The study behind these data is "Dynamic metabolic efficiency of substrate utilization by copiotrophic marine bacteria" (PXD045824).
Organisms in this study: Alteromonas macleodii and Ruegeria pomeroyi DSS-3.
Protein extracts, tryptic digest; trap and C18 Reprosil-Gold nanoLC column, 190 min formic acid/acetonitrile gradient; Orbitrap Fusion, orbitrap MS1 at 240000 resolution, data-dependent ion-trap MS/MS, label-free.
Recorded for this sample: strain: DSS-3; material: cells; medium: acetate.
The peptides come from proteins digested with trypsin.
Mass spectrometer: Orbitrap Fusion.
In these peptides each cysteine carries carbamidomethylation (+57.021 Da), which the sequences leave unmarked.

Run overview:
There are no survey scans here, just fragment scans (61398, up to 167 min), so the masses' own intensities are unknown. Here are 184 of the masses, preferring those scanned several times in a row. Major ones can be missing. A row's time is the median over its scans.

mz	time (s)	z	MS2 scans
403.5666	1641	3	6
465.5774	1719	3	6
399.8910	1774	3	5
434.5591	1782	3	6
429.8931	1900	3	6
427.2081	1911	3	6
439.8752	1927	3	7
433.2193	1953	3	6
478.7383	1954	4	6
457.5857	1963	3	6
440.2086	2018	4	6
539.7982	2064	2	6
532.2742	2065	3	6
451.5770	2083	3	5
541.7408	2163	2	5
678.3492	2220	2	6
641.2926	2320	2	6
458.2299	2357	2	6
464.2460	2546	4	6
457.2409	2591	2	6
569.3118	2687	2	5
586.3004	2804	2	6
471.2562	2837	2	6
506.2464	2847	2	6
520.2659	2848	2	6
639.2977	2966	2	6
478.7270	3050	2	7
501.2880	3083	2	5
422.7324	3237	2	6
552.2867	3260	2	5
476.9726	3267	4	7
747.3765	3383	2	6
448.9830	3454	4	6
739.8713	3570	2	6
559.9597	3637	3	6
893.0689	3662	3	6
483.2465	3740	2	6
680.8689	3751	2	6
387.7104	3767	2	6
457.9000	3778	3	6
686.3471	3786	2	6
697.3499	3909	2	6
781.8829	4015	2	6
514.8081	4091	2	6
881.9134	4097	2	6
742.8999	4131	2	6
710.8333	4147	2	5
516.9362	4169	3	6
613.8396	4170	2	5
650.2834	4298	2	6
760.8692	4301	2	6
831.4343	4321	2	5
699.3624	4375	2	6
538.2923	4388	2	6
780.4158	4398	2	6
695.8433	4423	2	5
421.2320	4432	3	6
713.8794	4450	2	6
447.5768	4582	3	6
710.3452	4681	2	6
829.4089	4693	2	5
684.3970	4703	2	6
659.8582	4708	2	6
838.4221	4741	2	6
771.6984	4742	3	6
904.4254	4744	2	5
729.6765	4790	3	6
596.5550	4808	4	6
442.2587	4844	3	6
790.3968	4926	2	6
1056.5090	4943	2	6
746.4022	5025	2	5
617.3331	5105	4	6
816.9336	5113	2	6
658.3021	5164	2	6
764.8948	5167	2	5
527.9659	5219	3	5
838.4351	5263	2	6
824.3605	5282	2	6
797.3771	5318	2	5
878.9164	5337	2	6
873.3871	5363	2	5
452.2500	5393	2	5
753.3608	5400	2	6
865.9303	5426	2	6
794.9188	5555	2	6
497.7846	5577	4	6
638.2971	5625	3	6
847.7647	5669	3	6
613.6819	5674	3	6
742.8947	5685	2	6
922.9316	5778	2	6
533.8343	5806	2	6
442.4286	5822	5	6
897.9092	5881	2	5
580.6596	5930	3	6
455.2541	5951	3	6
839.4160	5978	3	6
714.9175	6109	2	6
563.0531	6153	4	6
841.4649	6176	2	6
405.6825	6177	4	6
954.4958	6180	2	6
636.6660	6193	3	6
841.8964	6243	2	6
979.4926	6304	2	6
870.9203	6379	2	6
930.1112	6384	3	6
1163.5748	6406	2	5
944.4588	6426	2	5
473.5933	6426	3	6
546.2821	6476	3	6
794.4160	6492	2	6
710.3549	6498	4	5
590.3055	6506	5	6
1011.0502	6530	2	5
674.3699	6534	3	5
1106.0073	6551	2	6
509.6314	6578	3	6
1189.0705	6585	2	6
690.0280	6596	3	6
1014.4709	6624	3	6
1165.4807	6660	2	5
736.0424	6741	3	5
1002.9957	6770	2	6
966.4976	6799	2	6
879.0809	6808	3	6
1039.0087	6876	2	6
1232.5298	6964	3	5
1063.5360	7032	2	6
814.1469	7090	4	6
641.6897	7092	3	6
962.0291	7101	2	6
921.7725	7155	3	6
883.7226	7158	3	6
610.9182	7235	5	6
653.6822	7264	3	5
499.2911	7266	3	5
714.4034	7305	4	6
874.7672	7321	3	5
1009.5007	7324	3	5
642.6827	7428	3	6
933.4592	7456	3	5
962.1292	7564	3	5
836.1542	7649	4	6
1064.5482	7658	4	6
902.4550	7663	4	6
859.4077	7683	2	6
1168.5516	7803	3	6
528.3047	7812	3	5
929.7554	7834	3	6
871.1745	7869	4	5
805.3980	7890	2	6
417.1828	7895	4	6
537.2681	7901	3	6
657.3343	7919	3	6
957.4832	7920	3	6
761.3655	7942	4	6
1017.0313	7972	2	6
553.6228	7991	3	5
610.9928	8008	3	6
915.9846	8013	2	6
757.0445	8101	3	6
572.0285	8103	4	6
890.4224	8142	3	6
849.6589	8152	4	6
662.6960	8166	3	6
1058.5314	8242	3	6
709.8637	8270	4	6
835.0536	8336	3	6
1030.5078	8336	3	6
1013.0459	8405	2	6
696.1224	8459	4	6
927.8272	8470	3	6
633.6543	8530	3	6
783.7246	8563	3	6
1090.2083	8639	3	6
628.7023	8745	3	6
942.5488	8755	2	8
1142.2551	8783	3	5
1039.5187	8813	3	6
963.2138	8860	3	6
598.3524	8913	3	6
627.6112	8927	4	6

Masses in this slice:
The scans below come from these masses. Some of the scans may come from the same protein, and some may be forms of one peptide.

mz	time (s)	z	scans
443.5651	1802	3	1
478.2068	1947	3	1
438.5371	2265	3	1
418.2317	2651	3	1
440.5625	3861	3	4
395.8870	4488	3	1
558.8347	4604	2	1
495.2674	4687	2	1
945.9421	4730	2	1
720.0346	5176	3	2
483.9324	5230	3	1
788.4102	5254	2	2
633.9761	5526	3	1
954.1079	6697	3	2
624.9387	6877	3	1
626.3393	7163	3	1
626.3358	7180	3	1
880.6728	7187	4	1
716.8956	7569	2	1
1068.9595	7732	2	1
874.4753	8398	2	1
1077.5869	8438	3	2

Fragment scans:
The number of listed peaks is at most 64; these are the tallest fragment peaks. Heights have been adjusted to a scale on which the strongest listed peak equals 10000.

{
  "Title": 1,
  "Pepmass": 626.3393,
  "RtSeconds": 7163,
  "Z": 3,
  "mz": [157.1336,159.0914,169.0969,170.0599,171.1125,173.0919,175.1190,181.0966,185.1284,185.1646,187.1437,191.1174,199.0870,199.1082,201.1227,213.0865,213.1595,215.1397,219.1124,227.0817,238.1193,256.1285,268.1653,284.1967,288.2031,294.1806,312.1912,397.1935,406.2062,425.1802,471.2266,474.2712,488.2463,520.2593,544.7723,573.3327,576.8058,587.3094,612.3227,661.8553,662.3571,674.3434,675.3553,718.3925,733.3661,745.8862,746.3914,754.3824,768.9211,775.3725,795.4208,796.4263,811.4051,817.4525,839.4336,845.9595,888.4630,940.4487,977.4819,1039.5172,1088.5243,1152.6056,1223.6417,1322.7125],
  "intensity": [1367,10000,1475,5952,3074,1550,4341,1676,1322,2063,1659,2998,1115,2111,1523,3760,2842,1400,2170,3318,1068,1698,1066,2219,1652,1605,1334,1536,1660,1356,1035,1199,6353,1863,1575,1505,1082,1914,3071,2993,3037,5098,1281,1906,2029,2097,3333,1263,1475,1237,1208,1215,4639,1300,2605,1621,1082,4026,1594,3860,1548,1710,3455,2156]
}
Peptide matches: {"WGPTIVAIVEHSVPSER": 0.90}
What each peak is: W immonium at 159.09; y4 at 488.25; y6 at 674.34; y7 at 811.41; y1 at 175.12; y8 at 940.45; y9 at 1039.52; y11 at 1223.64; int VA at 171.11; y11²⁺ at 612.32; y12²⁺ isotope at 662.36; y12²⁺ at 661.86; int IV at 213.16; int IVA at 284.20; y12 at 1322.71; int PT at 199.11; int IV-CO at 185.16; y5 at 587.31; y13²⁺ at 718.39; y9²⁺ at 520.26; y10 at 1152.61; int GPT at 256.13; int PT-H2O at 181.10; y7²⁺ at 406.21; int TI-CO at 187.14; y16²⁺ at 845.96; int PTI-H2O at 294.18; y14²⁺ at 768.92; int TI at 215.14; int AI-CO at 157.13; int PTI at 312.19; int AI at 185.13; y15²⁺ at 817.45; y10²⁺ at 576.81; int GPT-H2O at 238.12; y4-NH3 at 471.23

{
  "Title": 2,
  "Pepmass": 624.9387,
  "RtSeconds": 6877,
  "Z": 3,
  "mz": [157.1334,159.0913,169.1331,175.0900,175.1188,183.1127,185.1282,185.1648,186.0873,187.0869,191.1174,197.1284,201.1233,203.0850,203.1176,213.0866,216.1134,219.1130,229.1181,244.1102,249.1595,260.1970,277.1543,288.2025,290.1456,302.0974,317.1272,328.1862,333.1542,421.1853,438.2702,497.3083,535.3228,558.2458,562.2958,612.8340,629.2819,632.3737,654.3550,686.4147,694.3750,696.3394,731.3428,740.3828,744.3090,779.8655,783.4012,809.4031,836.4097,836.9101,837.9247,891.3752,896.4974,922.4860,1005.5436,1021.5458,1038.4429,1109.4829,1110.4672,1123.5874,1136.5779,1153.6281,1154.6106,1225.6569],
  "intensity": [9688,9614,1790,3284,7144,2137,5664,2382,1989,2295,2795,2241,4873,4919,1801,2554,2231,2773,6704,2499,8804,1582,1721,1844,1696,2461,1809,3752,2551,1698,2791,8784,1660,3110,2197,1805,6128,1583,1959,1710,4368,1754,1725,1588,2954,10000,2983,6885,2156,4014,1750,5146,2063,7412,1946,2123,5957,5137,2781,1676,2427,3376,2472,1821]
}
Peptide matches: {"LYDGEWAFFDAHMDR": 0.99}
What each peak is: W immonium at 159.09; a2 at 249.16; y1 at 175.12; y5 at 629.28; y8 at 1038.44; y7 at 891.38; y9 at 1109.48; y4 at 558.25; y6 at 744.31; int DGE at 302.10; b2 at 277.15; y3 at 421.19; y2 at 290.15
Probable co-eluting peptide: LDVLDGFETLK (2+), giving b2 at 229.12; y2 at 260.20; b3 at 328.19; y6 at 694.38; y7 at 809.40; y8 at 922.49; y10 at 1136.58

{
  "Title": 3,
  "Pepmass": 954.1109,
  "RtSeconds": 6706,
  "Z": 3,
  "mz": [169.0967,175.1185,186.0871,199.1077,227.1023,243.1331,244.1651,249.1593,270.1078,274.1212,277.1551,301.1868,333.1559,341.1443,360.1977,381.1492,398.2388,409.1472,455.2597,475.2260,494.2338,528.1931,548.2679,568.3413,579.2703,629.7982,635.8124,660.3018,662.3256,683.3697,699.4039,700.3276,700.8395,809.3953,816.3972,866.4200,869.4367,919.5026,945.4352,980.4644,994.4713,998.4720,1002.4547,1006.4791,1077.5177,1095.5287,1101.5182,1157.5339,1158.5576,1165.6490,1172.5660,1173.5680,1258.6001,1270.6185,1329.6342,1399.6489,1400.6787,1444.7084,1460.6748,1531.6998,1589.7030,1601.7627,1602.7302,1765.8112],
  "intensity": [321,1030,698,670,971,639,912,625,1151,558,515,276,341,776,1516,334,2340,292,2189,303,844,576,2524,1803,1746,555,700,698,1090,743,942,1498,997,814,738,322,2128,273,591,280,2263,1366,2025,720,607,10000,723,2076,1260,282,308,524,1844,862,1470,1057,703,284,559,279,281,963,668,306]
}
Peptide matches: no peptide assigned

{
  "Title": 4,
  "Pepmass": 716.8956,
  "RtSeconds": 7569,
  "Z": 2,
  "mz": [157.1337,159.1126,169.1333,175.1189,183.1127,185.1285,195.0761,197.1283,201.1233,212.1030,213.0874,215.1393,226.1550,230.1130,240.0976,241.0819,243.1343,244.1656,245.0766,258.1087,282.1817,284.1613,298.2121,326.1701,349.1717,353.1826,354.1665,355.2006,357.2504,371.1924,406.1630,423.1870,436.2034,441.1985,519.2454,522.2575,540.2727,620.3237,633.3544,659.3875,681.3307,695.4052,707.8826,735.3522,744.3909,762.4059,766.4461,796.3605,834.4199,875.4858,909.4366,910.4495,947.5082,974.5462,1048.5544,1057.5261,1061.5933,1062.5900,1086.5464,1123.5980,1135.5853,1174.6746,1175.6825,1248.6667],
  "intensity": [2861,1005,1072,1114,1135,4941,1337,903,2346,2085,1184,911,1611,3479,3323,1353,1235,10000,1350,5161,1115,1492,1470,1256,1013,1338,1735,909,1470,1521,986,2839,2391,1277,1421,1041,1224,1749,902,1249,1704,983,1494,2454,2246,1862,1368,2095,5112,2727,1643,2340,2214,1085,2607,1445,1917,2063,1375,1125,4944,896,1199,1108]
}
Peptide matches: {"LAISTIVDALSSDK": 0.99}
What each peak is: y8 at 834.42; y11 at 1135.59; b2 at 185.13; a2 at 157.13; y10 at 1048.55; y7 at 735.35; y4 at 436.20; y9 at 947.51; y6 at 620.32; b3 at 298.21; y12 at 1248.67; y3 at 349.17
Probable co-eluting peptide: QEISVIEEFLPK (2+), giving y2 at 244.17; b2 at 258.11; y3 at 357.25; b3 at 371.19; y6 at 762.41; y7 at 875.49; y9 at 1061.59; y10 at 1174.67

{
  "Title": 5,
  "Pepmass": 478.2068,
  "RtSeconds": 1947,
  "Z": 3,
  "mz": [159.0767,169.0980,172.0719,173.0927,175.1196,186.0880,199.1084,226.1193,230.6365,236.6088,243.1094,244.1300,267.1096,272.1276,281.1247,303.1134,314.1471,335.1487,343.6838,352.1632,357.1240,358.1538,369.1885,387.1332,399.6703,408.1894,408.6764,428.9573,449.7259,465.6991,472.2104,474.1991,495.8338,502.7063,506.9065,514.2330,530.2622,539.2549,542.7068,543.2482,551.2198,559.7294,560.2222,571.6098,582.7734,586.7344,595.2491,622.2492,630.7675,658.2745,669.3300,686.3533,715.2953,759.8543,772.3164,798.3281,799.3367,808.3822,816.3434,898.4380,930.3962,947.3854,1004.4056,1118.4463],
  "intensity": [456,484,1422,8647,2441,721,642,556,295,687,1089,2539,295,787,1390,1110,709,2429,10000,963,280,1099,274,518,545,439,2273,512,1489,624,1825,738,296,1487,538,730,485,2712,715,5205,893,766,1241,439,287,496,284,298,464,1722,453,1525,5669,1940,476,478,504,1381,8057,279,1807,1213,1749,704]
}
Peptide matches: {"TAAANGMTGDAHCR": 0.99}
What each peak is: b2 at 173.09; y7 at 816.34; y6 at 715.30; y4 at 543.25; b3 at 244.13; y1 at 175.12; y2 at 335.15; y7²⁺ at 408.68; y3 at 472.21; y9 at 1004.41; y5 at 658.27; y9²⁺ at 502.71; int NG at 172.07; y8 at 947.39; int NGM at 303.11; y6²⁺ at 358.15; int ANG at 243.11; y10-NH3²⁺ at 551.22; y4²⁺ at 272.13; y10²⁺ at 559.73; y8²⁺ at 474.20; int AN at 186.09; int AANG at 314.15; y10 at 1118.45; y3²⁺ at 236.61; b3-H2O at 226.12; y7-H2O²⁺ at 399.67; y11-NH3²⁺ at 586.73; y7-H2O at 798.33; y12²⁺ at 630.77; int TG at 159.08; y12-NH3²⁺ at 622.25; y11²⁺ at 595.25

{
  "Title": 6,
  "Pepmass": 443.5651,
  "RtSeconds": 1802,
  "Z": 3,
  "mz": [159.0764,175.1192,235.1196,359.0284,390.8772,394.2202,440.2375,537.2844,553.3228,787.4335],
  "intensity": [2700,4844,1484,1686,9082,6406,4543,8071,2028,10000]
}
Peptide matches: {"SAPSAQPHIQHR": 0.99}
What each peak is: y6 at 787.43; y10³⁺ at 390.88; y9²⁺ at 537.28; y6²⁺ at 394.22; y1 at 175.12; y3 at 440.24; b2 at 159.08; y4 at 553.32; int PH at 235.12

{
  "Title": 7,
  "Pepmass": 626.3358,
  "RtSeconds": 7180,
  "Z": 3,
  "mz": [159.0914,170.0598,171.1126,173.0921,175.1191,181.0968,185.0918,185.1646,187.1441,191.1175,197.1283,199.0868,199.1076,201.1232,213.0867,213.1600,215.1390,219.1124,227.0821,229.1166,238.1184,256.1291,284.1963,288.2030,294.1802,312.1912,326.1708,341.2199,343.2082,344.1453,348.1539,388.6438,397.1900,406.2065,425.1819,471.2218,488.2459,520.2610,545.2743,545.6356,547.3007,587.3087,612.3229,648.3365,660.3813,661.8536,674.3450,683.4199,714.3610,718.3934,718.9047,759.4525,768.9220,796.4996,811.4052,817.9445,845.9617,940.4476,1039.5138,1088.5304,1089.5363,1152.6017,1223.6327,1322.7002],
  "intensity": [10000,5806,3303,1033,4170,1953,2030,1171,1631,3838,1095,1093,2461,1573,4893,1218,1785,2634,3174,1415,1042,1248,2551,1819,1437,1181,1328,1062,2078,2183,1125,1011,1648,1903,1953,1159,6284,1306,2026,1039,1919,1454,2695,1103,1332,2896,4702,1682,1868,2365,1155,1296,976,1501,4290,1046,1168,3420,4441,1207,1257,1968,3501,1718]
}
The same precursor as scan 1 and at about the same time. Recurring here: scan 1's y10, y11, y11²⁺, y12, y12²⁺, y13²⁺, y14²⁺ and y16²⁺.
Peptide matches: {"WGPTIVAIVEHSVPSER": 0.99}
What each peak is: W immonium at 159.09; y4 at 488.25; y6 at 674.35; y9 at 1039.51; y7 at 811.41; y1 at 175.12; y11 at 1223.63; y8 at 940.45; int VA at 171.11; y12²⁺ at 661.85; y11²⁺ at 612.32; int IVA at 284.20; int PT at 199.11; y13²⁺ at 718.39; int PS at 185.09; y10 at 1152.60; int PT-H2O at 181.10; y7²⁺ at 406.21; int TI at 215.14; y12 at 1322.70; int TI-CO at 187.14; int VE-CO at 201.12; y5 at 587.31; int PTI-H2O at 294.18; int VE at 229.12; y9²⁺ at 520.26; int GPT at 256.13; int IV at 213.16; int PTI at 312.19; int IV-CO at 185.16; y16²⁺ at 845.96; y4-NH3 at 471.22; int VP at 197.13; int GPT-H2O at 238.12; y14²⁺ at 768.92

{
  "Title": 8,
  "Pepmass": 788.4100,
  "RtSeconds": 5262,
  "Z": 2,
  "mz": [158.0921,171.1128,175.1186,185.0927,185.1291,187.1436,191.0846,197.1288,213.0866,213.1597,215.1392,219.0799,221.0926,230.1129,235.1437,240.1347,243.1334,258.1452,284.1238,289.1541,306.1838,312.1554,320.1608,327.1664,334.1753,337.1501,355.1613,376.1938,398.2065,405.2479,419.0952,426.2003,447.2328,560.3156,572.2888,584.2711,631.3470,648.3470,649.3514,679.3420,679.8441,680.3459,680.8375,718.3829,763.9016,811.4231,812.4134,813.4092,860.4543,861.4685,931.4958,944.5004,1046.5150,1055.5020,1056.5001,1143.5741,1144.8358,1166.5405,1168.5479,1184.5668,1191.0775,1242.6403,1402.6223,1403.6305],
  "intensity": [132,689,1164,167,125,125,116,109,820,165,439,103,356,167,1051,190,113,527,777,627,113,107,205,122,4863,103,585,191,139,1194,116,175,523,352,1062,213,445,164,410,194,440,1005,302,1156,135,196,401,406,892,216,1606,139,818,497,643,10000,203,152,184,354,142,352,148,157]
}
Peptide matches: {"LGYVPDAAASALASNR": 0.99}
What each peak is: y12 at 1143.57; b3 at 334.18; y10 at 931.50; y1 at 175.12; y7 at 718.38; y12²⁺ at 572.29; y9 at 860.45; int PD at 213.09; y11 at 1046.52; int PDA at 284.12; b2 at 171.11; int PDAA at 355.16; y4 at 447.23; y6 at 631.35; int GY at 221.09; y13 at 1242.64; y5 at 560.32; int GYV at 320.16; y3 at 376.19; int PDAAA at 426.20; int PD-CO at 185.09; int AAS at 230.11; y1-NH3 at 158.09; int AL at 185.13; a3 at 306.18; int VP at 197.13; int VPD at 312.16

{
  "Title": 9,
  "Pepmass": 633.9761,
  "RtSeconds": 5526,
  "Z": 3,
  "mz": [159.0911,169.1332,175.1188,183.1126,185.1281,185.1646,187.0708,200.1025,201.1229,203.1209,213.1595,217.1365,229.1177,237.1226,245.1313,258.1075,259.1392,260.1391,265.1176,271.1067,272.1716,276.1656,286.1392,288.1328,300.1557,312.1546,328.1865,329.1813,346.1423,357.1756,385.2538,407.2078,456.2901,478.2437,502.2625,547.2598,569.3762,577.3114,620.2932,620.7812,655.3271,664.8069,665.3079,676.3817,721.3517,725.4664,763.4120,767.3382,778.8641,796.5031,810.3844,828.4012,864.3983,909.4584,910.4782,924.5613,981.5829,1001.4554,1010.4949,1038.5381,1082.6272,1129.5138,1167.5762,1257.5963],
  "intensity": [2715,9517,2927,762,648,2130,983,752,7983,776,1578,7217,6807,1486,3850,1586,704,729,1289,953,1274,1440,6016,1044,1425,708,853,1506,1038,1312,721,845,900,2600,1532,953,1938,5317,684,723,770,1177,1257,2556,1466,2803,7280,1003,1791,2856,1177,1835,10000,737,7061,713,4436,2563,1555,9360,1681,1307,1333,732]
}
Peptide matches: {"LMVDLAQQHPGYGWER": 0.99}
What each peak is: y7 at 864.40; a2 at 217.14; b2 at 245.13; y1 at 175.12; W immonium at 159.09; y8 at 1001.46; y14²⁺ at 828.40; y13²⁺ at 778.86; y12²⁺ at 721.35; int DLA at 300.16; y9 at 1129.51; y11²⁺ isotope at 665.31; y11²⁺ at 664.81; int MVD at 346.14; y6 at 767.34; y4 at 547.26; int VDL at 328.19; y10-NH3²⁺ at 620.78
Probable co-eluting peptide: VEGAFSVVAMTR (2+), giving b2 at 229.12; y2 at 276.17; b3 at 286.14; b4 at 357.18; y3 at 407.21; y4 at 478.24; y5 at 577.31; y6 at 676.38; y7 at 763.41; y8 at 910.48; y10 at 1038.54; y11 at 1167.58

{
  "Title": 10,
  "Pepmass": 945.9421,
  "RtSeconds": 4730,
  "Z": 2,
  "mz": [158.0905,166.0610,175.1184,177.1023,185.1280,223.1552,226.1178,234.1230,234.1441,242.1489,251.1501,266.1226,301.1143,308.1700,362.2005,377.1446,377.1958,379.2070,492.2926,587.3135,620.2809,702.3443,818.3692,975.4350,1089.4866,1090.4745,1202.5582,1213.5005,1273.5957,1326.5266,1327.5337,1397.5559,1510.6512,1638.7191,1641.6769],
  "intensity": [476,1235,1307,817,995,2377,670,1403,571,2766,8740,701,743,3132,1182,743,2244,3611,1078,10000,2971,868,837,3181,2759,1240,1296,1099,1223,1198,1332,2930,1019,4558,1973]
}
Peptide matches: {"LAGFNDALNGTDDPQQSK": 0.99}
What each peak is: y5 at 587.31; y9 at 975.44; b3 at 242.15; y10 at 1089.49; y11 at 1202.56; y12 at 1273.60; y3 at 362.20; b2 at 185.13; y6 at 702.34; int NDA at 301.11; int FND at 377.14; y2 at 234.14
Probable co-eluting peptide: LHGALANMCSVDQDMAR (2+), giving y1 at 175.12; b2 at 251.15; b3 at 308.17; y3 at 377.20; b4 at 379.21; b5 at 492.29; y5 at 620.28; y11 at 1326.53; y12 at 1397.56

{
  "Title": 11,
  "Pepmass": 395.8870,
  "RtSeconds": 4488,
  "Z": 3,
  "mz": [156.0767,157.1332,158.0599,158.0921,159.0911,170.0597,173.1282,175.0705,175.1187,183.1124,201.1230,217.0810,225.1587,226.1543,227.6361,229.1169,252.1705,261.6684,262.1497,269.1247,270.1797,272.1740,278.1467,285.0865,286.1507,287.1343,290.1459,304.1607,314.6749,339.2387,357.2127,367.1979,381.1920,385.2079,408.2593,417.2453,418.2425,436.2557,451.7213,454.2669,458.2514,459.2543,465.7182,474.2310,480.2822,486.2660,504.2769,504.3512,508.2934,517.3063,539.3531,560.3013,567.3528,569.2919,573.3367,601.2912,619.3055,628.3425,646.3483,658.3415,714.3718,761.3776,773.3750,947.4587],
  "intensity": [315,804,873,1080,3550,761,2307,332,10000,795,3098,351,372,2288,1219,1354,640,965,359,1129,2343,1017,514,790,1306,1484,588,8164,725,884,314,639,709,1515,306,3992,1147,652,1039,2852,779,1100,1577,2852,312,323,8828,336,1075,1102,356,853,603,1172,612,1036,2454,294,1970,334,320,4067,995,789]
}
Peptide matches: {"PKLDLDSIER": 0.99}
What each peak is: y1 at 175.12; y4 at 504.28; y2 at 304.16; y3 at 417.25; int SI at 201.12; b4 at 454.27; y5 at 619.31; int SI-CO at 173.13; b2 at 226.15; b7²⁺ at 385.21; y2-NH3 at 287.13; int LD at 229.12; y2-H2O at 286.15; b4²⁺ at 227.64; y1-NH3 at 158.09; y5-H2O at 601.29; b3 at 339.24; int SI-H2O at 183.11; b4-H2O at 436.26; b5 at 567.35; a5 at 539.35; y4-H2O at 486.27; y6-H2O at 714.37; int KLD at 357.21
Probable co-eluting peptide: GAIWDEVKDR (3+), giving y2 at 290.15; y3 at 418.24; y4 at 517.31; y5 at 646.35; y6 at 761.38; y7 at 947.46

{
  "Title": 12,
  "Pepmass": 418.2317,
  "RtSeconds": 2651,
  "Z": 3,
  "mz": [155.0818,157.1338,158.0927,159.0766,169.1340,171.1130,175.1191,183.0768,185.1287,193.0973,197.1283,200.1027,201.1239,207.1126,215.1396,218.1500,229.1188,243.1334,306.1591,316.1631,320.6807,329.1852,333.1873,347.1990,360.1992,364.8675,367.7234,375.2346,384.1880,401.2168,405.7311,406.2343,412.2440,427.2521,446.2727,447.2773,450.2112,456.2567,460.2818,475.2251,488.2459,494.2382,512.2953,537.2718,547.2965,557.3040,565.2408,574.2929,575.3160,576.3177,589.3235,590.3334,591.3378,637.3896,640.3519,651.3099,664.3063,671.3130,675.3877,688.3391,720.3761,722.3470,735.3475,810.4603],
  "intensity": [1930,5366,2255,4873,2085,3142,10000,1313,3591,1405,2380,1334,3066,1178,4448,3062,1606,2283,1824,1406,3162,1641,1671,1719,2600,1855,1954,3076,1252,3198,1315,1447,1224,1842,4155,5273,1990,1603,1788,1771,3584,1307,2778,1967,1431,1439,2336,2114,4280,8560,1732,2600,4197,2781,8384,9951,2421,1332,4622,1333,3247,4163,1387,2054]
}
Peptide matches: {"AAQATGIGAHSIR": 0.98}
What each peak is: y1 at 175.12; y6 at 640.35; y6²⁺ at 320.68; y3 at 375.23; y4 at 512.30; y1-NH3 at 158.09; y8 at 810.46; y9²⁺ at 456.26; y11-NH3²⁺ at 547.30; y8²⁺ at 405.73
Probable co-eluting peptide: VAVDMSGR (2+), giving b2 at 171.11; y4 at 450.21; y5 at 565.24; y6 at 664.31; y7 at 735.35

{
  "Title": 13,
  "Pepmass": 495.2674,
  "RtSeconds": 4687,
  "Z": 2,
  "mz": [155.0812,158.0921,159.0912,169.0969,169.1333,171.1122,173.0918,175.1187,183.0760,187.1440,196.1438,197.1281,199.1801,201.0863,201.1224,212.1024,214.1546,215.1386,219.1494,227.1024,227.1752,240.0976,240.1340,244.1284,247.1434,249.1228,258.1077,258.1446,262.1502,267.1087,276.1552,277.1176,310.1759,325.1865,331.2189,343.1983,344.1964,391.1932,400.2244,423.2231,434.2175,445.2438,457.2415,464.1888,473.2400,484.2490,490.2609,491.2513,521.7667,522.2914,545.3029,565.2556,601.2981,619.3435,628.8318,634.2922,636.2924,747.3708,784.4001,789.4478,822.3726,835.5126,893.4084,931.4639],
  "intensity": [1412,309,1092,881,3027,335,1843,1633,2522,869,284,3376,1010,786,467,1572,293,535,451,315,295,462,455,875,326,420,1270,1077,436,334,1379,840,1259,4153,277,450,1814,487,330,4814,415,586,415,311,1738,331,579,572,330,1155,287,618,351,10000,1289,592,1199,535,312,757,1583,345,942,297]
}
Peptide matches: {"EAGIPVFEK": 0.99}
What each peak is: y5 at 619.34; y3 at 423.22; b2-H2O at 183.08; a2 at 173.09; int PVF at 344.20; int PVFE at 473.24; y2 at 276.16; b3 at 258.11; y5²⁺ at 310.18; y4 at 522.29; y2-H2O at 258.14; b2 at 201.09; y7 at 789.45; b3-H2O at 240.10

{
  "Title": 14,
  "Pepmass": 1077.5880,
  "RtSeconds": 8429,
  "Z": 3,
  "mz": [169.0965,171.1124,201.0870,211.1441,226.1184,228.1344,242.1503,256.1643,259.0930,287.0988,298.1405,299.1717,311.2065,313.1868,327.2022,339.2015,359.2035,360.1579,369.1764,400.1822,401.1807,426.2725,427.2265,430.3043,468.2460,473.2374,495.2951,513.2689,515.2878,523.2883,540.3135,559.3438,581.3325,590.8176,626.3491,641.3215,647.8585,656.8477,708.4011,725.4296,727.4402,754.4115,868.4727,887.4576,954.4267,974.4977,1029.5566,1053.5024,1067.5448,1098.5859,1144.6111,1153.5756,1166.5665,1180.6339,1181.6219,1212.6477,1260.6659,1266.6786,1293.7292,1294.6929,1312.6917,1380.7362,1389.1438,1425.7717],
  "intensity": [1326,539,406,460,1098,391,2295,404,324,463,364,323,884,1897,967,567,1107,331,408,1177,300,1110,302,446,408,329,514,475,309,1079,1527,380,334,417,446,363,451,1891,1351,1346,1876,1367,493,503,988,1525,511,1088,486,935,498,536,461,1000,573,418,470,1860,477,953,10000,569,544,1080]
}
Peptide matches: {"AVAALNPAPDFLLIDGNLIPAGLSCPAEAVIK": 0.99}
What each peak is: y13 at 1312.69; b3 at 242.15; b4 at 313.19; y13²⁺ at 656.85; y7 at 727.44; b6 at 540.31; y9 at 974.50; b8 at 708.40; int PA at 169.10; int IDGN at 400.18; b5 at 426.27; int PAG at 226.12; y14 at 1425.77; b6-NH3 at 523.29; b12 at 1180.63; y13-H2O at 1294.69; int IPAG at 339.20; b2 at 171.11; y8 at 887.46; y11 at 1144.61; b11 at 1067.54; b13 at 1293.73; int DGN at 287.10; int IP at 211.14; y4 at 430.30; int PAEAV at 468.25; int PAEA at 369.18; int AE at 201.09; int AAL at 256.16; int LN at 228.13; y5 at 559.34; int PAE at 298.14; int PAEAVI at 581.33; int PDF at 360.16; int PDFL at 473.24; int ALN at 299.17

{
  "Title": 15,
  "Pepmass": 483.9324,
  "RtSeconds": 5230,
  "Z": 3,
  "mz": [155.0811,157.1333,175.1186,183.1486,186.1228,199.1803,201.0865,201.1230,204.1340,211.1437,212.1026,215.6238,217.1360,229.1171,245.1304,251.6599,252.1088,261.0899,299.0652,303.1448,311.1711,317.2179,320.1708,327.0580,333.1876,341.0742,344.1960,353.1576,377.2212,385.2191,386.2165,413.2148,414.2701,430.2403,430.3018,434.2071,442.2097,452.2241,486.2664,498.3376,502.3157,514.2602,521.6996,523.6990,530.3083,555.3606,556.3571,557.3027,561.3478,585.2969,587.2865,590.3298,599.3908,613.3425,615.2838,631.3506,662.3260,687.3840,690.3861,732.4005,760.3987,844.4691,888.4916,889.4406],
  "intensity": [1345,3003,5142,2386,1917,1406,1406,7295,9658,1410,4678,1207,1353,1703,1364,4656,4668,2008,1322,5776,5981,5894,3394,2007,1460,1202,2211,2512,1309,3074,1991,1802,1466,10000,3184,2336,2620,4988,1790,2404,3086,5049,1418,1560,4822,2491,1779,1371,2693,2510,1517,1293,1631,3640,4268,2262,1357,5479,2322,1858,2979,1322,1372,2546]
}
Peptide matches: {"YRPLTEEMLIGK": 0.99}
What each peak is: y2 at 204.13; y3 at 317.22; b2-NH3 at 303.14; y8-NH3²⁺ at 452.22; b4 at 530.31; b5-H2O at 613.34; b2 at 320.17; y4 at 430.30; a4 at 502.32; b6 at 760.40; y5 at 561.35; b7 at 889.44; y6 at 690.39; b5 at 631.35; y2-H2O at 186.12; a6 at 732.40

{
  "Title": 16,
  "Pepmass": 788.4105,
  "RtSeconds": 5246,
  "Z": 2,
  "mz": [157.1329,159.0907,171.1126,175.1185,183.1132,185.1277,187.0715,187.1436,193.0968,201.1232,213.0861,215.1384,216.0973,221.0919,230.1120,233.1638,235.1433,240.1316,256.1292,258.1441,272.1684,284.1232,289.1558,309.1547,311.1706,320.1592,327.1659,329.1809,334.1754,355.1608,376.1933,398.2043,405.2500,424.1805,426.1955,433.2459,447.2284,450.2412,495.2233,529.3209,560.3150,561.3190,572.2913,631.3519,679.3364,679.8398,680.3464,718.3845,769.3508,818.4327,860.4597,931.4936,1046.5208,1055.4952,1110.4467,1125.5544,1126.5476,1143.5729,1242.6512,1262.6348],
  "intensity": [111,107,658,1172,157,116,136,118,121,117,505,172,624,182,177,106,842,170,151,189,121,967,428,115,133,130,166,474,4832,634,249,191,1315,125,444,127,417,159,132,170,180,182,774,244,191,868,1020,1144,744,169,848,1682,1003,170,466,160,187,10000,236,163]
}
Same precursor as scan 8 and at about the same time. The peaks in common include that scan's y6, y7, y9, y10, y11, y12, y12²⁺ and y13.
Peptide matches: {"LGYVPDAAASALASNR": 0.99}
What each peak is: y12 at 1143.57; b3 at 334.18; y10 at 931.49; a4 at 405.25; y1 at 175.12; y7 at 718.38; y11 at 1046.52; int PDA at 284.12; y9 at 860.46; y12²⁺ at 572.29; b2 at 171.11; int PDAA at 355.16; int PD at 213.09; int PDAAA at 426.20; y4 at 447.23; y3 at 376.19; y6 at 631.35; y13 at 1242.65; y12-NH3 at 1126.55; int GY at 221.09; y5 at 560.32; int AAS at 230.11; y12-H2O at 1125.55; int DA at 187.07; int GYV at 320.16; b4 at 433.25; int GY-CO at 193.10; int AL at 185.13; int AL-CO at 157.13

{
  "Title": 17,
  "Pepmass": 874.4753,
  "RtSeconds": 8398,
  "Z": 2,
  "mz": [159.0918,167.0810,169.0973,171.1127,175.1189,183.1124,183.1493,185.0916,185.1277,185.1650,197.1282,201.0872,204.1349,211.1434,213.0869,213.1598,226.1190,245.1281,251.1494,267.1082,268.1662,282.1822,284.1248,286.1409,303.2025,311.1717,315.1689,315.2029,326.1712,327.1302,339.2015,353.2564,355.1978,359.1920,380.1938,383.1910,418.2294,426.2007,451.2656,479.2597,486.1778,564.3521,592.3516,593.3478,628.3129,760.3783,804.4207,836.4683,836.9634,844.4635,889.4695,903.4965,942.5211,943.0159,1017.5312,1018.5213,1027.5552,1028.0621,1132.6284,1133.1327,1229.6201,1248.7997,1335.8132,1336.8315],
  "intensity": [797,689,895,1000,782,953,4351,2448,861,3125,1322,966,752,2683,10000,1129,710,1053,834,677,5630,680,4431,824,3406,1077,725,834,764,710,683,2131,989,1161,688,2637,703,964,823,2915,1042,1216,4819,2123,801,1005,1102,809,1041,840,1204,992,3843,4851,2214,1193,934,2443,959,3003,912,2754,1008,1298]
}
Peptide matches: unidentified

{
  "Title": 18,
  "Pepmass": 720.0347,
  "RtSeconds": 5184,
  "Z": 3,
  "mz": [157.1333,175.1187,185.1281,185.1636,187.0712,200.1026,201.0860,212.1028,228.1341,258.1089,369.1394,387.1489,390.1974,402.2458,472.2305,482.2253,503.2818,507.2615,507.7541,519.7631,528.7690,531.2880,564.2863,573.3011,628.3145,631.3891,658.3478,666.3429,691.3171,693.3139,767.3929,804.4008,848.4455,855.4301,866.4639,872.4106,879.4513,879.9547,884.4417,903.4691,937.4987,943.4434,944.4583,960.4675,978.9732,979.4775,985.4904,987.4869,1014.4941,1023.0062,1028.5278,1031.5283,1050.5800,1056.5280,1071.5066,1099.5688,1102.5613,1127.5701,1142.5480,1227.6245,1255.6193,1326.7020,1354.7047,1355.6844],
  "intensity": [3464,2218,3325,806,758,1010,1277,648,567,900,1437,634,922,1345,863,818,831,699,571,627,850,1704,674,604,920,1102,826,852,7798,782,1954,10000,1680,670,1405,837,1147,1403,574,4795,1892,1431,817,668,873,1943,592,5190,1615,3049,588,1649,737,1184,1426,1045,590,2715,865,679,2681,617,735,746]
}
Peptide matches: no reliable match

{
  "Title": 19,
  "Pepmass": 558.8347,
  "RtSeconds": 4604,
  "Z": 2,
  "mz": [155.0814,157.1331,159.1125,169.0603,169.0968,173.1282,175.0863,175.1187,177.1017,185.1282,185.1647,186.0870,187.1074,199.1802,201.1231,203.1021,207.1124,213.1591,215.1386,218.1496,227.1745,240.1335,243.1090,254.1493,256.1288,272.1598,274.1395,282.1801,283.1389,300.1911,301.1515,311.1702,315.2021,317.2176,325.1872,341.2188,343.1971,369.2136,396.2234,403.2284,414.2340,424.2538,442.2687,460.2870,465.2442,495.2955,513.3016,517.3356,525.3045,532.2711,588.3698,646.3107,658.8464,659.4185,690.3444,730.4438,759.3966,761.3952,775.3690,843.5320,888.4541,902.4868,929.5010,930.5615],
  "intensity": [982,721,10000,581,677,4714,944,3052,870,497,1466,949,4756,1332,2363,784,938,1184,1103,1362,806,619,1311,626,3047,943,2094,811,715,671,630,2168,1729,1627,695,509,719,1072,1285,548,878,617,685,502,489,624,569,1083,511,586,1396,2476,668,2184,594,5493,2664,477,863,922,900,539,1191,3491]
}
Peptide matches: {"SVSIAAASIVAK": 0.99}
What each peak is: a2 at 159.11; y8 at 730.44; b2 at 187.11; y10 at 930.56; b3-H2O at 256.13; y2-NH3 at 201.12; b3 at 274.14; y3 at 317.22; int IV-CO at 185.16; y6 at 588.37; y2 at 218.15; int IV at 213.16; y5 at 517.34; b4-H2O at 369.21; int SIA at 272.16; y9 at 843.53; int IA-CO at 157.13; int SIAA at 343.20; b2-H2O at 169.10; y3-NH3 at 300.19; int AAAS at 301.15; int SIA-H2O at 254.15; int IA at 185.13
Probable co-eluting peptide: ANGLINEIDR (2+), giving y1 at 175.12; b2 at 186.09; b3 at 243.11; y3 at 403.23; y4 at 532.27; y5 at 646.31; y6 at 759.40; y8 at 929.50

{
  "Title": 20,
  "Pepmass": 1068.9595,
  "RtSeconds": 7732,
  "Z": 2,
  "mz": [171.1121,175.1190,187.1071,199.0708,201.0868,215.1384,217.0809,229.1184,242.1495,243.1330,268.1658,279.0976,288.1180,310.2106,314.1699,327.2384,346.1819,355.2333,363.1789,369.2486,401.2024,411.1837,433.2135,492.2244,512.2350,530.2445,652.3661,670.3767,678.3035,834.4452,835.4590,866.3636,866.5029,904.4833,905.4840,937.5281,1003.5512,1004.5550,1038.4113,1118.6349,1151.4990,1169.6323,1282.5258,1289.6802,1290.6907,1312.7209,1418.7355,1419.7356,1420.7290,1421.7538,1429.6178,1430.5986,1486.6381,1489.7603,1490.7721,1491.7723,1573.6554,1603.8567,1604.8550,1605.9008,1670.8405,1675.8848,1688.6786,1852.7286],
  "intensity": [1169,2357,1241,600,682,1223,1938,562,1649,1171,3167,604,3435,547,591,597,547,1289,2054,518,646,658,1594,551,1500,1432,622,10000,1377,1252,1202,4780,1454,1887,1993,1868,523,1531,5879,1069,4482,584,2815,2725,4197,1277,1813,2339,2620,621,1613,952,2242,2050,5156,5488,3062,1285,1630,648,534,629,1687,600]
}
Peptide matches: {"VSVYDSGFMLGDGMWEGMR": 0.99}
What each peak is: y9 at 1038.41; y7 at 866.36; y10 at 1151.50; b3-H2O at 268.17; y14 at 1573.66; y11 at 1282.53; y1 at 175.12; y13 at 1486.64; y3 at 363.18; y15 at 1688.68; y12 at 1429.62; y5 at 678.30; b2 at 187.11; y4 at 492.22
Probable co-eluting peptide: VAALLSGDVDFIAPVPPTDLK (2+), giving b2 at 171.11; b3 at 242.15; b4 at 355.23; y6 at 670.38; y8 at 866.50; y9 at 937.53; y12 at 1312.72

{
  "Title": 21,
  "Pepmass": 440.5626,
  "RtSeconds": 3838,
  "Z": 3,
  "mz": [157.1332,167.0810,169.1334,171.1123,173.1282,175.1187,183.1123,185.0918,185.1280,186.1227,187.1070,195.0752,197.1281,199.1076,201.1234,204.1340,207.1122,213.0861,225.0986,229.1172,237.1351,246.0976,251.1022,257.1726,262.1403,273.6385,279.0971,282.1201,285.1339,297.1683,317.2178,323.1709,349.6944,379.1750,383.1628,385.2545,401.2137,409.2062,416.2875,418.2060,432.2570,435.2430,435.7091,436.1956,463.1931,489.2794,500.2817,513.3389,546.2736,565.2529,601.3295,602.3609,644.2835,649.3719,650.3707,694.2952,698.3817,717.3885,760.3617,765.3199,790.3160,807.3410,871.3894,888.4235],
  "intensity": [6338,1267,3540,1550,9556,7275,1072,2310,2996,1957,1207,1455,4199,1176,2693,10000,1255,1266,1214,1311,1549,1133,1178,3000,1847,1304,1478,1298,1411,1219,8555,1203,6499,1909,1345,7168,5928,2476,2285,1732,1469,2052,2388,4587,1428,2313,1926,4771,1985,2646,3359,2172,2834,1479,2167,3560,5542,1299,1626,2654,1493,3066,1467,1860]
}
Peptide matches: {"YGSHTFNPVIGK": 0.90}
What each peak is: y2 at 204.13; y3 at 317.22; y5 at 513.34; b7 at 807.34; y5²⁺ at 257.17; y4 at 416.29; y2-H2O at 186.12; b7-NH3 at 790.32; y2-NH3 at 187.11

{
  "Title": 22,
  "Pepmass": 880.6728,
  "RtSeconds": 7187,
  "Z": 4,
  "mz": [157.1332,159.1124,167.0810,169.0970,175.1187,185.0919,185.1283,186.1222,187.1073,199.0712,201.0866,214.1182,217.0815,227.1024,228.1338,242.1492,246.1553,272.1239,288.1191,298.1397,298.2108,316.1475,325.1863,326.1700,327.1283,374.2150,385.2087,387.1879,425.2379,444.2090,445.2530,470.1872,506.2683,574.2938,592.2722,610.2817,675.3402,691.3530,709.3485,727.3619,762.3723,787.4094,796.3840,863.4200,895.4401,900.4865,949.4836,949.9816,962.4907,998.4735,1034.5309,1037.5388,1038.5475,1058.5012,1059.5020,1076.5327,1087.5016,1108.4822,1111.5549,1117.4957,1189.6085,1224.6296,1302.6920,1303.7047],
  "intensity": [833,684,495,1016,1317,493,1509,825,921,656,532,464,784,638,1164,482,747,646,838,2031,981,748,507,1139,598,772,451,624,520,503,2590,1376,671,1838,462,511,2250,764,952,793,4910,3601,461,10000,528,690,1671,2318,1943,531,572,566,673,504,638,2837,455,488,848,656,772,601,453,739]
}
Peptide matches: unidentified

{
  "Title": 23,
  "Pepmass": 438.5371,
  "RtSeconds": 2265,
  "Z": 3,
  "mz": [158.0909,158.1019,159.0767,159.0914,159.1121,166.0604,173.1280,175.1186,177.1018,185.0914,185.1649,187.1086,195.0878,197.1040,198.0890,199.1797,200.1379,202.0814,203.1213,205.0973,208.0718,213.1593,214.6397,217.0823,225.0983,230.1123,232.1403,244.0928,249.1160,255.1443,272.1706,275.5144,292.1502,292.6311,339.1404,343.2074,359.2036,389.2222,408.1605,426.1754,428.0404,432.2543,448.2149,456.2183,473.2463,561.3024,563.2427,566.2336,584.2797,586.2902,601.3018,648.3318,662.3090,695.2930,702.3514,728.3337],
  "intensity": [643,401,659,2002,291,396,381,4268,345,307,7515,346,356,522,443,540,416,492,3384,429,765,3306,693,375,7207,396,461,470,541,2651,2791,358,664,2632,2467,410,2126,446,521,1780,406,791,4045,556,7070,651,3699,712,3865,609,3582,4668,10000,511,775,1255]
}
Peptide matches: {"SHNSWTQNSPR": 0.99}
What each peak is: b2 at 225.10; y4 at 473.25; y1 at 175.12; y5-NH3 at 584.28; y5 at 601.30; y2 at 272.17; y2-NH3 at 255.14; b3 at 339.14; y3 at 359.20; W immonium at 159.09; b4 at 426.18; y6 at 702.35; y5-H2O²⁺ at 292.15; y1-NH3 at 158.09; y4-NH3 at 456.22; a2 at 197.10; b4-H2O at 408.16; b6-H2O at 695.29; int NS at 202.08; int TQ at 230.11; int SP at 185.09

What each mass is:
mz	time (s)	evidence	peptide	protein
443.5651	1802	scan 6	SAPSAQPHIQHR	Oxidoreductase, molybdopterin-binding protein (Q5LSC3)
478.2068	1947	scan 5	TAAANGMTGDAHCR	Probable branched-chain-amino-acid aminotransferase (Q5LKT8)
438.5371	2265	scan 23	SHNSWTQNSPR	Oxidoreductase, molybdopterin-binding protein (Q5LSC3)
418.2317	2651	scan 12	AAQATGIGAHSIR	Oxidoreductase, molybdopterin-binding protein (Q5LSC3)
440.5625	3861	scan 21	YGSHTFNPVIGK	Uncharacterized protein (V5V0I8)
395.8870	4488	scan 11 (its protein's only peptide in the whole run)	PKLDLDSIER	Cupin type-2 domain-containing protein (Q5LPC9) (rests on one peptide)
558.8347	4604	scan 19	SVSIAAASIVAK	rnhB
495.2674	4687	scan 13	EAGIPVFEK	Probable branched-chain-amino-acid aminotransferase (Q5LKT8)
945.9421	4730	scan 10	LAGFNDALNGTDDPQQSK	Transcriptional regulator, LacI family (Q5LKP5)
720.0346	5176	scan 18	unknown	-
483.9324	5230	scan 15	YRPLTEEMLIGK	Transcriptional regulator, LacI family (Q5LKP5)
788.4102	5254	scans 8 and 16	LGYVPDAAASALASNR	Transcriptional regulator, LacI family (Q5LKP5)
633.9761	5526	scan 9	LMVDLAQQHPGYGWER	rnhB
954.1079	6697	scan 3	unknown	-
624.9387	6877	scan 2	LYDGEWAFFDAHMDR	Probable branched-chain-amino-acid aminotransferase (Q5LKT8)
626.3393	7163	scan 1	WGPTIVAIVEHSVPSER	Probable branched-chain-amino-acid aminotransferase (Q5LKT8)
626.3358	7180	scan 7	WGPTIVAIVEHSVPSER	Probable branched-chain-amino-acid aminotransferase (Q5LKT8)
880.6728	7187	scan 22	unknown	-
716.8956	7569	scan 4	LAISTIVDALSSDK	Transcriptional regulator, LacI family (Q5LKP5)
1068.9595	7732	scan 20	VSVYDSGFMLGDGMWEGMR	Probable branched-chain-amino-acid aminotransferase (Q5LKT8)
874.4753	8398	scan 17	unknown	-
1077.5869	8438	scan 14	AVAALNPAPDFLLIDGNLIPAGLSCPAEAVIK	rnhB

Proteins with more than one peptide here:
- Scans 1, 2, 5, 7, 13 and 20: 5 peptides of Probable branched-chain-amino-acid aminotransferase (SPOA0291, Q5LKT8). These scans cover residues 41-74, 100-113, 133-149 and 245-253 of its 319 residues.
- Scans 4, 8, 10, 15 and 16: 4 peptides of Transcriptional regulator, LacI family (SPOA0336, Q5LKP5). These scans cover residues 51-66, 107-118, 202-219 and 307-320 of its 344 residues.
- Scans 6, 12 and 23: 3 peptides of Oxidoreductase, molybdopterin-binding protein (SPO1845, Q5LSC3). These scans cover residues 2-13, 274-286 and 586-596 of its 700 residues.
- Scans 9, 14 and 19: 3 peptides of Ribonuclease HII (rnhB, Q5LMW0). These scans cover residues 130-161, 166-177 and 183-198 of its 234 residues.